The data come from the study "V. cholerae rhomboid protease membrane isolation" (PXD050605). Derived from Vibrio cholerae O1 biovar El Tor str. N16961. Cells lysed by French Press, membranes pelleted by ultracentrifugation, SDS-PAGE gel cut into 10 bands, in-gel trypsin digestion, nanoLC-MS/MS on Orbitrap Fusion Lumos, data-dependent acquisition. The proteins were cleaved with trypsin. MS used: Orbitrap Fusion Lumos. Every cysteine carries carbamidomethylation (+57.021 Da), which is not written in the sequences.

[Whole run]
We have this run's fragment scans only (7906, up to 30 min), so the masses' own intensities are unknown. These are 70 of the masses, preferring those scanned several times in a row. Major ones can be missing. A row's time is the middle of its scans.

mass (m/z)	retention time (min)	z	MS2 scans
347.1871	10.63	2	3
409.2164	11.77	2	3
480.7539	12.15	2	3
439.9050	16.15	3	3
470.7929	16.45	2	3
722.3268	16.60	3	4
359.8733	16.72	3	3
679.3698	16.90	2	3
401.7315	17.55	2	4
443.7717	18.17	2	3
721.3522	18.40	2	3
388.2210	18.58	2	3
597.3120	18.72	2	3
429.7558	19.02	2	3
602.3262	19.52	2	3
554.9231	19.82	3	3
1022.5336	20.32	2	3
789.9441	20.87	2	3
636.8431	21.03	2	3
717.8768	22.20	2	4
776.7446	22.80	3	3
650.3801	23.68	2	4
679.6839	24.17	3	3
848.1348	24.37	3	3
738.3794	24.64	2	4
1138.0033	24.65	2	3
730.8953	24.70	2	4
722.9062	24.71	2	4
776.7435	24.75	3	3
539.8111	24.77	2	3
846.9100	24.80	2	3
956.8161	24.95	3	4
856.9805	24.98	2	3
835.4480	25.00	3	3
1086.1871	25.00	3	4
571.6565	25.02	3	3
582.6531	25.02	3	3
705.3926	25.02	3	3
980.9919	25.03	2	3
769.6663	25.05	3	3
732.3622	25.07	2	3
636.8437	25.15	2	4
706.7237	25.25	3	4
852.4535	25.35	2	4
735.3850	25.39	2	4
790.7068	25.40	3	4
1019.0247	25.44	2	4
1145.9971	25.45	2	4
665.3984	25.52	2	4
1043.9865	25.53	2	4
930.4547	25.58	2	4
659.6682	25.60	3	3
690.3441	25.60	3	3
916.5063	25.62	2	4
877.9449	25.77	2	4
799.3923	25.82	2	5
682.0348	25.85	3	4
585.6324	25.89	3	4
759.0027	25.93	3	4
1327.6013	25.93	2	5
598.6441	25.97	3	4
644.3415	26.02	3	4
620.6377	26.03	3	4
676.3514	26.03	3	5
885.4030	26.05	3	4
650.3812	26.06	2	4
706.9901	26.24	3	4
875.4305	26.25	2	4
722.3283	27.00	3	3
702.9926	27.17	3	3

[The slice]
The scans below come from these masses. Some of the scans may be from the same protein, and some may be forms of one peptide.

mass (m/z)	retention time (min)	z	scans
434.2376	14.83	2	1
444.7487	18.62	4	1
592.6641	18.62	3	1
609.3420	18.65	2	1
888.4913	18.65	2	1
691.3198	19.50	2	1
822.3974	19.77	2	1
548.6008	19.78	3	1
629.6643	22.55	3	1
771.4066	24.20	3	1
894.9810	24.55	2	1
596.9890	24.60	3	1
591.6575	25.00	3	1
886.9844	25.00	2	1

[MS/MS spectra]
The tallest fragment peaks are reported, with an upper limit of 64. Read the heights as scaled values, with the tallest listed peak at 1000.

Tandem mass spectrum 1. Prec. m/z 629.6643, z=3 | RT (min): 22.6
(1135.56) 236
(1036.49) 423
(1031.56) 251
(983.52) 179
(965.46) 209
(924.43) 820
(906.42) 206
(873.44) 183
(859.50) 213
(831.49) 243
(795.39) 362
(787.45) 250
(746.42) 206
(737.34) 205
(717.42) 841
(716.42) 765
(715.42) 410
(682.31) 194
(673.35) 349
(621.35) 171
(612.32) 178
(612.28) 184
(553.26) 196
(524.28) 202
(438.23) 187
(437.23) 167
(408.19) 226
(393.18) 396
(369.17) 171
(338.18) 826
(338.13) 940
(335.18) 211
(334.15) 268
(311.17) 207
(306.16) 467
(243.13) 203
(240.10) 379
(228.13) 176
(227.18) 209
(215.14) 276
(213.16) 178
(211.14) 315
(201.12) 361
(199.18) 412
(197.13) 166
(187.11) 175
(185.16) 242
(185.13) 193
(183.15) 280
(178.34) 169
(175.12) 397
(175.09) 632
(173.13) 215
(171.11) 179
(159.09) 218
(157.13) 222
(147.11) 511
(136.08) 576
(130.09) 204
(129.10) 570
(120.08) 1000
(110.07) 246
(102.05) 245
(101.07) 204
Peaks accounted for:
101.07	a1
110.07	imm. H
120.08	imm. F
136.08	imm. Y
175.12	y1
240.10	b2-17
338.18	y2
369.17	y5^2
524.28	b5-18
673.35	y11^2
737.34	y5
965.46	y7
1036.49	y8
1135.56	y9
Best match: QQVSVPLVADIHFDYR (confidence 90%)
Protein: 4-hydroxy-3-methylbut-2-en-1-yl diphosphate synthase (flavodoxin) (ispG, Q9KTX1)

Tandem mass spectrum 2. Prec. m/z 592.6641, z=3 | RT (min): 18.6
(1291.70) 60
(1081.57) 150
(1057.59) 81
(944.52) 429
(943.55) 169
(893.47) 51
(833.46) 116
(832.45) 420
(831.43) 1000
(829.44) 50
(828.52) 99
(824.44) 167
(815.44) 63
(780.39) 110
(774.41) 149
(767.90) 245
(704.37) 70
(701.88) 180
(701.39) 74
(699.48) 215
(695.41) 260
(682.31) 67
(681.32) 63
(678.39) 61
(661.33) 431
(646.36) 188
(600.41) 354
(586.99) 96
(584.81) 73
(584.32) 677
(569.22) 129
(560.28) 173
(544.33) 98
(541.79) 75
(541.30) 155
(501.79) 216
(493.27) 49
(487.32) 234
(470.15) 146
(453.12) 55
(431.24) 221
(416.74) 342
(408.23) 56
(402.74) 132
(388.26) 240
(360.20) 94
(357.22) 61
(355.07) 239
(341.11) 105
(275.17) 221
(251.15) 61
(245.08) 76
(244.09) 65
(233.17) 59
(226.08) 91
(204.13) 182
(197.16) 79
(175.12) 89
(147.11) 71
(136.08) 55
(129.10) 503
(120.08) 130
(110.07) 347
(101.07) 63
Peaks accounted for:
101.07	imm. Q
110.07	imm. H
175.12	y1
244.09	int. DQ
251.15	int. LH
357.22	b3
360.20	y4
408.23	b7-17^2
416.74	b7^2
431.24	y5
493.27	b9-17^2
501.79	b9^2
541.30	y11^2
560.28	y6
586.99	precursor-17^3
646.36	y13^2
661.33	y7
678.39	b6-17
695.41	b6
701.39	y14-18^2
701.88	y14-17^2
767.90	y15^2
774.41	y8
815.44	b7-17
824.44	y16^2
831.43	y9
944.52	y10
1081.57	y11
1291.70	y13
Best match: KIDQPLHLGITEAGGAR (confidence 99%)
Protein: 4-hydroxy-3-methylbut-2-en-1-yl diphosphate synthase (flavodoxin) (ispG, Q9KTX1)
Another precursor seems to contribute: QNDEVIVLAGK, 2+, precursor 593.32. Ions: y1 147.11, y2 204.13, y3 275.17, y4 388.26, y5 487.32, y6 600.41, y7 699.48, y8 828.52, y9 943.55, y10 1057.59

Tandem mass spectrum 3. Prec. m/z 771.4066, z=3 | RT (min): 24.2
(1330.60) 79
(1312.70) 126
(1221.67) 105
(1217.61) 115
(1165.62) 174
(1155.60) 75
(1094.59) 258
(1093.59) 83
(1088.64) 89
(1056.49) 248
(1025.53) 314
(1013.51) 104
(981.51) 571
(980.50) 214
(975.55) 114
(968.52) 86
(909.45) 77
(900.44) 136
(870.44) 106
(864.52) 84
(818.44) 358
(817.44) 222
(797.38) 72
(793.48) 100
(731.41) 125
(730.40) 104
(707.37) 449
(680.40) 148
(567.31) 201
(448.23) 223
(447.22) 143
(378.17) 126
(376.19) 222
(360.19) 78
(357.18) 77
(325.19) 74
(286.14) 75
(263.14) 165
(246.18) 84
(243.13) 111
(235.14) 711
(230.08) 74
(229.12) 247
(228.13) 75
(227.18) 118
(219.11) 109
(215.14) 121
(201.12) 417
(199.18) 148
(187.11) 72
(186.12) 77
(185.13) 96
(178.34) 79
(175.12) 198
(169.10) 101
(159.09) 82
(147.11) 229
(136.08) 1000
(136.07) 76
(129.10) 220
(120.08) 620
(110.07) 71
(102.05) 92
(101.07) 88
Peaks accounted for:
102.05	imm. E
129.10	y1-18
136.08	imm. Y
147.11	y1
235.14	a2
246.18	y2
263.14	b2
286.14	int. VDA
357.18	int. VDAA
378.17	b3
567.31	y5
680.40	y6
793.48	y7
864.52	y8
1025.53	y19^2
1088.64	y10-18
1221.67	y11
Best match: YVDAANDLTKDELALISAYVK (confidence 90%)
Protein: Zinc ribbon-containing protein (VC_0957, Q9KTE5)

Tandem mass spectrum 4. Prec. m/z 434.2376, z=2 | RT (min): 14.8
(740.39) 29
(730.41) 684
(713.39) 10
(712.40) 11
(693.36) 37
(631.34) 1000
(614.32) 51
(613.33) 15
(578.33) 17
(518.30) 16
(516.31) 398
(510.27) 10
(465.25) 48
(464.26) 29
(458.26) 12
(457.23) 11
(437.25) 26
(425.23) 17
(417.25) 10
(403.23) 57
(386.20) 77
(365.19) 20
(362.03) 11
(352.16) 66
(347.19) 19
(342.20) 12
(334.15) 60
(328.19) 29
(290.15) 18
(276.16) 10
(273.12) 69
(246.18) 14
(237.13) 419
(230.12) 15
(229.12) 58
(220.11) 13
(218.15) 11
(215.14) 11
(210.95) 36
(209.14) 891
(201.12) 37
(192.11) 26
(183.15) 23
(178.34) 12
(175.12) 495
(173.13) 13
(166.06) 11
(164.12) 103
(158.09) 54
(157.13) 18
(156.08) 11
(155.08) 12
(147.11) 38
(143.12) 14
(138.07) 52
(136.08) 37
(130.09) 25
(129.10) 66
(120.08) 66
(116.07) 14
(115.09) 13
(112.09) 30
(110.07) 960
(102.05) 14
Peaks accounted for:
110.07	imm. H
112.09	imm. R-17
158.09	y1-17
175.12	y1
201.12	int. DI-28
209.14	a2
229.12	int. DI
237.13	b2
273.12	y2-17
290.15	y2
328.19	int. VDI
334.15	b3-18
342.20	int. DIL
347.19	b6^2
352.16	b3
386.20	y3-17
403.23	y3
425.23	precursor-18^2
437.25	a4
457.23	int. DILD
465.25	b4
516.31	y4
578.33	b5
613.33	y5-18
614.32	y5-17
631.34	y5
693.36	b6
712.40	y6-18
713.39	y6-17
730.41	y6
Best match: HVDILDR (confidence 99%)
Protein: 4-hydroxy-3-methylbut-2-en-1-yl diphosphate synthase (flavodoxin) (ispG, Q9KTX1)

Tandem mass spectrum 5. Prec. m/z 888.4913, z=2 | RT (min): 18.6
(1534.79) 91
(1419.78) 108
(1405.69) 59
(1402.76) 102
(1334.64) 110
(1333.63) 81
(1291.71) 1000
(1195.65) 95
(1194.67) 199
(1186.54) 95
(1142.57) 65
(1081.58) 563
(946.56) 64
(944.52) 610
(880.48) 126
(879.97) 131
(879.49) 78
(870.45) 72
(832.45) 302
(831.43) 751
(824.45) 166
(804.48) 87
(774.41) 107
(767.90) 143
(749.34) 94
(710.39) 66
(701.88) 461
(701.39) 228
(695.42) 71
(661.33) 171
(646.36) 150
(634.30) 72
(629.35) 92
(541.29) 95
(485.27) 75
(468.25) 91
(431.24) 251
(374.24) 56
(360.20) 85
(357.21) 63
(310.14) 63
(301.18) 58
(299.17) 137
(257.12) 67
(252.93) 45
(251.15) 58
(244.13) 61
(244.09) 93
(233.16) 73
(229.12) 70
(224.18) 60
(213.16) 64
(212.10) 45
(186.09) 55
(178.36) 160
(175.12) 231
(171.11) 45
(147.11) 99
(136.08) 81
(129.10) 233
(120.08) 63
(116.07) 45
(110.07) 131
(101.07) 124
Same neutral mass as scan 2, at another charge and at about the same time. The peaks in common include scan 2's y9, y10, y11, y11^2, y13, y13^2, y15^2 and y16^2.
Peaks accounted for:
101.07	imm. Q
110.07	imm. H
171.11	int. LG
175.12	y1
186.09	int. AGG
224.18	b2-18
229.12	int. ID
244.09	int. DQ
251.15	int. LH
257.12	int. AGGA
357.21	b3
360.20	y4
431.24	y5
468.25	b4-17
485.27	b4
541.29	y11^2
646.36	y13^2
661.33	y7
695.42	b6
701.39	y14-18^2
701.88	y14-17^2
710.39	y14^2
767.90	y15^2
774.41	y8
824.45	y16^2
831.43	y9
832.45	b7
879.49	precursor-18^2
879.97	precursor-17^2
944.52	y10
1081.58	y11
1194.67	y12
1291.71	y13
1402.76	y14-17
1419.78	y14
1534.79	y15
Best match: KIDQPLHLGITEAGGAR (confidence 99%)
Protein: 4-hydroxy-3-methylbut-2-en-1-yl diphosphate synthase (flavodoxin) (ispG, Q9KTX1)

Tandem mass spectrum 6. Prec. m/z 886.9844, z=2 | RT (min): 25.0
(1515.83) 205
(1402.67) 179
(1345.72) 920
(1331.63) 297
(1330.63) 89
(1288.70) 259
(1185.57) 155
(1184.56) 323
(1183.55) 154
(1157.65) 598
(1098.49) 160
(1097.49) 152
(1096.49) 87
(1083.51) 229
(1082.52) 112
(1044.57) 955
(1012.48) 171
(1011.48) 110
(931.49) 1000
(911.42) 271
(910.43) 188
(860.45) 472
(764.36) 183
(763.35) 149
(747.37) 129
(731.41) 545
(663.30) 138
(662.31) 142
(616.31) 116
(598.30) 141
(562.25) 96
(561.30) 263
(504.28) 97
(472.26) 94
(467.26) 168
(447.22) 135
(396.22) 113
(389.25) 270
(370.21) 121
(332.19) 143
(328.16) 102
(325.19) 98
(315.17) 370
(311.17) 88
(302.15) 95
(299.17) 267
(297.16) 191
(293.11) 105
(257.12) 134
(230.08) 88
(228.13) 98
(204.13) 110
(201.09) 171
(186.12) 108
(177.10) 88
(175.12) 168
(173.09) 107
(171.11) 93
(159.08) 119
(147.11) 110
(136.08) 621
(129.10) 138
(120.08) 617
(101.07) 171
Peaks accounted for:
159.08	b2
171.11	int. AV
175.12	y1
228.13	int. AVG
297.16	b4-18
302.15	int. LGM
315.17	b4
389.25	y3
467.26	b6-18
504.28	y4
561.30	y5
598.30	b7-18
731.41	y7
860.45	y8
931.49	y9
1044.57	y10
1157.65	y11
1288.70	y12
1345.72	y13
1515.83	y15
Best match: SAVGLGMLLAEGIGDTLR (confidence 99%)
Protein: 4-hydroxy-3-methylbut-2-en-1-yl diphosphate synthase (flavodoxin) (ispG, Q9KTX1)
Another precursor seems to contribute: AEINDSLYGVGFYEGEFTTNDQGK, 3+, precursor 885.40. Ions: y1 147.11, b2 201.09, y2 204.13, y3 332.19, y6 662.31, y7 763.35, y8 910.43, y10 1096.49

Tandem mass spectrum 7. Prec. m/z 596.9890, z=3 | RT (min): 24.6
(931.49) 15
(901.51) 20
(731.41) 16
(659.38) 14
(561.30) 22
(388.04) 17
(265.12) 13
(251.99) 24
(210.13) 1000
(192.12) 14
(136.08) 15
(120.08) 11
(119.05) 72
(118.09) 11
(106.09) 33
Relative to scan 6, this peptide measures about 15.99 Da heavier. Shared peaks include scan 6's y5, y7 and y9.
Peaks accounted for:
561.30	y5
731.41	y7
931.49	y9
Best match: SAVGLGM(+15.99)LLAEGIGDTLR (confidence 60%)
Protein: 4-hydroxy-3-methylbut-2-en-1-yl diphosphate synthase (flavodoxin) (ispG, Q9KTX1), if the peptide is right

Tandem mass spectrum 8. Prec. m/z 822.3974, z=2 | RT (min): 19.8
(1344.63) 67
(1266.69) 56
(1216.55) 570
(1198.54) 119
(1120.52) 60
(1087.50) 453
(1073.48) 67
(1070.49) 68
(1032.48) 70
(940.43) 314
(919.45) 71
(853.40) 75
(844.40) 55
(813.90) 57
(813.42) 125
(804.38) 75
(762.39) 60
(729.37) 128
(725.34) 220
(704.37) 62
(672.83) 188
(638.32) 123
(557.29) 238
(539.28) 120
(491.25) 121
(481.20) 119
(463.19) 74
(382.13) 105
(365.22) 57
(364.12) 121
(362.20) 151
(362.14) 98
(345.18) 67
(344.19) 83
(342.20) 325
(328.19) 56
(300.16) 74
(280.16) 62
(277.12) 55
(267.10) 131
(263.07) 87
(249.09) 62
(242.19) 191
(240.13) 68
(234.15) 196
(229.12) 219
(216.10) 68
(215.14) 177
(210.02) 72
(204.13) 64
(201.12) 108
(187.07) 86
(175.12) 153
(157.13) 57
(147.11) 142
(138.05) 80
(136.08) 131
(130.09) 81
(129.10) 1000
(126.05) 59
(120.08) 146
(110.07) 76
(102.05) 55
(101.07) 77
Peaks accounted for:
101.07	imm. Q
102.05	imm. E
120.08	imm. F
129.10	y1-18
130.09	y1-17
147.11	y1
187.07	b2
201.12	int. DL-28
216.10	int. SQ
229.12	int. DL
234.15	y2
242.19	int. LK
277.12	int. EF
300.16	b3
344.19	y3-18
345.18	y3-17
362.20	y3
491.25	y4
539.28	b5-18
557.29	b5
638.32	y5
672.83	y11^2
704.37	b6
725.34	y6
729.37	y12^2
853.40	y7
919.45	b8
940.43	y8
1070.49	y9-17
1087.50	y9
1198.54	y10-18
1216.55	y10
1344.63	y11
Best match: ADLKEFSQSFEQSK (confidence 99%)
Protein: Zinc ribbon-containing protein (VC_0957, Q9KTE5)

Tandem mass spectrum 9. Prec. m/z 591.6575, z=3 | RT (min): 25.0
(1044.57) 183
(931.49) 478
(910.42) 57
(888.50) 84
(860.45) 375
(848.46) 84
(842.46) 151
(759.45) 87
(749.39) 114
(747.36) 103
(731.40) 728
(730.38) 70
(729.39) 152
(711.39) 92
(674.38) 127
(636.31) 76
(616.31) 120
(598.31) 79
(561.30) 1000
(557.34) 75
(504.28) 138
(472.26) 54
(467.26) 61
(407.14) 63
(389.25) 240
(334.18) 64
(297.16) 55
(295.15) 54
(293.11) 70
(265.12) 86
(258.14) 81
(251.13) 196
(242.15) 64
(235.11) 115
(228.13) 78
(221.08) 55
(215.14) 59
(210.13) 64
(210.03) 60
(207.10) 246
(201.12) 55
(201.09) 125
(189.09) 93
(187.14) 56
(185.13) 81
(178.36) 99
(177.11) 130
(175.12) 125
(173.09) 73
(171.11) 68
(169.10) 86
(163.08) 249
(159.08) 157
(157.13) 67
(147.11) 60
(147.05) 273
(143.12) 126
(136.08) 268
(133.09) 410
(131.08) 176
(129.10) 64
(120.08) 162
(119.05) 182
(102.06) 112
The same neutral mass as scan 6, in a different charge state and at about the same time. Shared peaks include that scan's y1, y3, y4, y5, y7, y8, y9 and y10.
Peaks accounted for:
102.06	imm. E
131.08	a2
143.12	int. AV-28
157.13	int. LA-28
159.08	b2
171.11	int. AV
173.09	int. AE-28
175.12	y1
185.13	int. LA
187.14	int. TL-28
201.09	int. AE
215.14	int. TL
228.13	int. AVG
258.14	b3
297.16	b4-18
389.25	y3
467.26	b6-18
504.28	y4
561.30	y5
598.31	b7-18
616.31	b7
674.38	y6
711.39	b8-18
729.39	b8
731.40	y7
860.45	y8
931.49	y9
1044.57	y10
Best match: SAVGLGMLLAEGIGDTLR (confidence 99%)
Protein: 4-hydroxy-3-methylbut-2-en-1-yl diphosphate synthase (flavodoxin) (ispG, Q9KTX1)

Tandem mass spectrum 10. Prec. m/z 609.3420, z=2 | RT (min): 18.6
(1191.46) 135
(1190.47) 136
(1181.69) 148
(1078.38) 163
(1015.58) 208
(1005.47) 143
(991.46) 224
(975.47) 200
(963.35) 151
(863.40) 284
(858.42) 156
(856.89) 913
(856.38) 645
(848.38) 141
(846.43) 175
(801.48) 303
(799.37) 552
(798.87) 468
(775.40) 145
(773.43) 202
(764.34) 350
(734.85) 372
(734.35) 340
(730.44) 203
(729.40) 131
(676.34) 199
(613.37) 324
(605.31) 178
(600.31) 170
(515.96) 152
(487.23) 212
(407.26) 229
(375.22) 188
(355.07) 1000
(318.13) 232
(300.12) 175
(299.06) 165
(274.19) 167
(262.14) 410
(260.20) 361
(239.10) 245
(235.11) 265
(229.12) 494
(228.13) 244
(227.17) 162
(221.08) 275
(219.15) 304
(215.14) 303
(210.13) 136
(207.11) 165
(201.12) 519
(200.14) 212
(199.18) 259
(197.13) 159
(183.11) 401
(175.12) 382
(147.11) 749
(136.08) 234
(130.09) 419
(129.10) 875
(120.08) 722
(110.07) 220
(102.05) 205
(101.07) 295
Peaks accounted for:
101.07	imm. Q
129.10	y1-18
130.09	y1-17
147.11	y1
260.20	y2
300.12	b3-18
318.13	b3
730.44	y7
801.48	y8
1015.58	y10
Best match: TTDVAATVAQIK (confidence 90%)
Protein: 4-hydroxy-3-methylbut-2-en-1-yl diphosphate synthase (flavodoxin) (ispG, Q9KTX1)

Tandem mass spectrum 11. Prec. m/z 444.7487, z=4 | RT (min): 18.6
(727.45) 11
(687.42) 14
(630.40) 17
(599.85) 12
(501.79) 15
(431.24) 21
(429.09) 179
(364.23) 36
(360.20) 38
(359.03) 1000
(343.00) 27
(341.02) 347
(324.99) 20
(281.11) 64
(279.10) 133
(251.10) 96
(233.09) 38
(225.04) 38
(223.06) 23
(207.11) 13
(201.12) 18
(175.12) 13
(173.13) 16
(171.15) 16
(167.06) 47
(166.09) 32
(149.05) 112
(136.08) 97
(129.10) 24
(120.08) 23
The same neutral mass as scan 5, in a different charge state and at about the same time. Shared peaks include that scan's y1, y4 and y5.
Peaks accounted for:
175.12	y1
360.20	y4
431.24	y5
501.79	b9^2
599.85	b11-18^2
Best match: KIDQPLHLGITEAGGAR (confidence 90%)
Protein: 4-hydroxy-3-methylbut-2-en-1-yl diphosphate synthase (flavodoxin) (ispG, Q9KTX1)

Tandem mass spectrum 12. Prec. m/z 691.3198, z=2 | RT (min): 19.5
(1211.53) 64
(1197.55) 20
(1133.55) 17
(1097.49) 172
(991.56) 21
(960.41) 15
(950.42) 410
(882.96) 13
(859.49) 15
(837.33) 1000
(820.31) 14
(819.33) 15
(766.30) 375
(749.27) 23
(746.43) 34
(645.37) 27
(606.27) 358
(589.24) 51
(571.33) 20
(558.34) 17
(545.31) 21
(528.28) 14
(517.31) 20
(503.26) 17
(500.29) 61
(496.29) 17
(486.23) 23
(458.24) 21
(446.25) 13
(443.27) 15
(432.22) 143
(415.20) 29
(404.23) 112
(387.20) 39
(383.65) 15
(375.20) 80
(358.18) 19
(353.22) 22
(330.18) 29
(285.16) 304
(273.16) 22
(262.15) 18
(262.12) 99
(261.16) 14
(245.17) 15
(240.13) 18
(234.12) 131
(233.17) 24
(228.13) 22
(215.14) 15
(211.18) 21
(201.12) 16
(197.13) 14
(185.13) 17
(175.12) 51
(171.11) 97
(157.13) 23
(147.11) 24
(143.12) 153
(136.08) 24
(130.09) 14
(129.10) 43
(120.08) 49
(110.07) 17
Peaks accounted for:
120.08	imm. F
143.12	a2
157.13	int. IA-28
171.11	b2
175.12	y1
185.13	int. IA
228.13	int. IN
233.17	int. FI-28
234.12	int. NF-28
261.16	int. FI
262.12	int. NF
262.15	y2
285.16	b3
375.20	int. INF
383.65	y6^2
404.23	a4
415.20	b4-17
432.22	b4
517.31	a5
528.28	b5-17
545.31	b5
589.24	y5-17
606.27	y5
749.27	y6-17
766.30	y6
819.33	y7-18
820.31	y7-17
837.33	y7
950.42	y8
1097.49	y9
1211.53	y10
Best match: GINFIACPSCSR (confidence 99%)
Protein: 4-hydroxy-3-methylbut-2-en-1-yl diphosphate synthase (flavodoxin) (ispG, Q9KTX1)

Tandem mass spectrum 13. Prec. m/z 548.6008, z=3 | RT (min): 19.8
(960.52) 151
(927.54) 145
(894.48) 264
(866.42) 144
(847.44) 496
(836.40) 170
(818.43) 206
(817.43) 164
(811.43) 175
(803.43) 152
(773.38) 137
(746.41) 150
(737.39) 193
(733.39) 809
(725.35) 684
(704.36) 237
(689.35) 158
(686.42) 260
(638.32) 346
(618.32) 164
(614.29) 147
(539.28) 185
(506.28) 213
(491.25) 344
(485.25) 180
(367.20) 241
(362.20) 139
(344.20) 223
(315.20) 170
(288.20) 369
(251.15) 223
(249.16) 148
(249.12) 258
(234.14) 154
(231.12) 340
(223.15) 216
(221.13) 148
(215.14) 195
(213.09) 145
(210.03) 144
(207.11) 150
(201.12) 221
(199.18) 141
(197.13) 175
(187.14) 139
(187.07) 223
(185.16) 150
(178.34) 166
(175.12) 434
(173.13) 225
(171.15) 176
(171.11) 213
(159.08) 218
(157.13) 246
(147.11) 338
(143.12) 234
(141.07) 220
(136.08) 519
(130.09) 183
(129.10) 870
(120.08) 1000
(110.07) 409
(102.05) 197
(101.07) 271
The same neutral mass as scan 8, at another charge and at about the same time. Shared peaks include scan 8's b2, b6, y1, y2, y3, y4, y5 and y6.
Peaks accounted for:
101.07	imm. Q
102.05	imm. E
120.08	imm. F
129.10	y1-18
130.09	y1-17
147.11	y1
159.08	a2
187.07	b2
234.14	y2
362.20	y3
491.25	y4
539.28	b5-18
638.32	y5
704.36	b6
725.35	y6
773.38	b7-18
Best match: ADLKEFSQSFEQSK (confidence 99%)
Protein: Zinc ribbon-containing protein (VC_0957, Q9KTE5)

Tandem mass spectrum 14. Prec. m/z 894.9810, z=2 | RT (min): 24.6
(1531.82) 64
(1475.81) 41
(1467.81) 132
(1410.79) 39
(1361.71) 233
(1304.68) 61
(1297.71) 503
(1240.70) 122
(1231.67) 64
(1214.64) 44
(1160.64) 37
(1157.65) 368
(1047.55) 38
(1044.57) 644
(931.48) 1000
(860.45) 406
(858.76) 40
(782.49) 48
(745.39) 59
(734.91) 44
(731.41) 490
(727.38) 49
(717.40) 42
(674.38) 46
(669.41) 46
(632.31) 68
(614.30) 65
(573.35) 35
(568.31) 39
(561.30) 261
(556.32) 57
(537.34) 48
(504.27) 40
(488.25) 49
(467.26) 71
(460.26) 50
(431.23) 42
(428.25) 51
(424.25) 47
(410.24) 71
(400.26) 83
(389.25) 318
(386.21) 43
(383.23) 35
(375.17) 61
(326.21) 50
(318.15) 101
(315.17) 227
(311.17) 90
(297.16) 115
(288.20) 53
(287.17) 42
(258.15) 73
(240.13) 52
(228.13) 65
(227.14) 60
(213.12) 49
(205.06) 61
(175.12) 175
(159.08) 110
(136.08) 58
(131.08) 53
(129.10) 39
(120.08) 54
Against scan 6, this peptide measures about 15.99 Da heavier. Recurring here: scan 6's y3, y4, y5, y7, y8, y9, y10 and y11. Moved by the same mass: that scan's y12 to 1304.68, y13 to 1361.71, y15 to 1531.82.
Peaks accounted for:
131.08	a2
159.08	b2
175.12	y1
205.06	int. GM(+15.99)
228.13	int. AVG
240.13	b3-18
258.15	b3
287.17	a4
288.20	y2
297.16	b4-18
315.17	b4
318.15	int. LGM(+15.99)
375.17	int. GLGM(+15.99)
389.25	y3
400.26	a5
410.24	b5-18
428.25	b5
431.23	int. LGM(+15.99)L
467.26	b6-18
504.27	y4
561.30	y5
568.31	b7-64
614.30	b7-18
632.31	b7
674.38	y6
717.40	a8
727.38	b8-18
731.41	y7
745.39	b8
860.45	y8
931.48	y9
1044.57	y10
1157.65	y11
1240.70	y12-64
1297.71	y13-64
1304.68	y12
1361.71	y13
1410.79	y14-64
1467.81	y15-64
1531.82	y15
Best match: SAVGLGM(+15.99)LLAEGIGDTLR (confidence 99%)
Protein: 4-hydroxy-3-methylbut-2-en-1-yl diphosphate synthase (flavodoxin) (ispG, Q9KTX1)

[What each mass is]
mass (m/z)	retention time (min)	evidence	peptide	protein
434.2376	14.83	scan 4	HVDILDR	ispG
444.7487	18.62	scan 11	KIDQPLHLGITEAGGAR	ispG
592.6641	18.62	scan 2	KIDQPLHLGITEAGGAR	ispG
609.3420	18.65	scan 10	TTDVAATVAQIK	ispG
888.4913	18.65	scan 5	KIDQPLHLGITEAGGAR	ispG
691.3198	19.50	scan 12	GINFIACPSCSR	ispG
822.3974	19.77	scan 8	ADLKEFSQSFEQSK	Zinc ribbon-containing protein (Q9KTE5)
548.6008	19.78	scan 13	ADLKEFSQSFEQSK	Zinc ribbon-containing protein (Q9KTE5)
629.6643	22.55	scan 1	QQVSVPLVADIHFDYR	ispG
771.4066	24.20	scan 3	YVDAANDLTKDELALISAYVK	Zinc ribbon-containing protein (Q9KTE5)
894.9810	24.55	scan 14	SAVGLGM(+15.99)LLAEGIGDTLR	ispG
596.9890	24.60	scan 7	SAVGLGM(+15.99)LLAEGIGDTLR (uncertain)	ispG, if the peptide is right
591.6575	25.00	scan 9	SAVGLGMLLAEGIGDTLR	ispG
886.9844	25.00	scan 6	SAVGLGMLLAEGIGDTLR	ispG

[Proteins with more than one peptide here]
- Scans 1, 2, 4, 5, 6, 9, 10, 11, 12 and 14: 6 peptides of 4-hydroxy-3-methylbut-2-en-1-yl diphosphate synthase (flavodoxin) (ispG, Q9KTX1). These scans cover residues 38-49, 77-92, 164-170, 198-214, 220-237 and 264-275 of its 374 residues. Scan 7 may belong here too.
- Scans 3, 8 and 13: 2 peptides of Zinc ribbon-containing protein (VC_0957, Q9KTE5). These scans cover residues 36-70 of its 156 residues.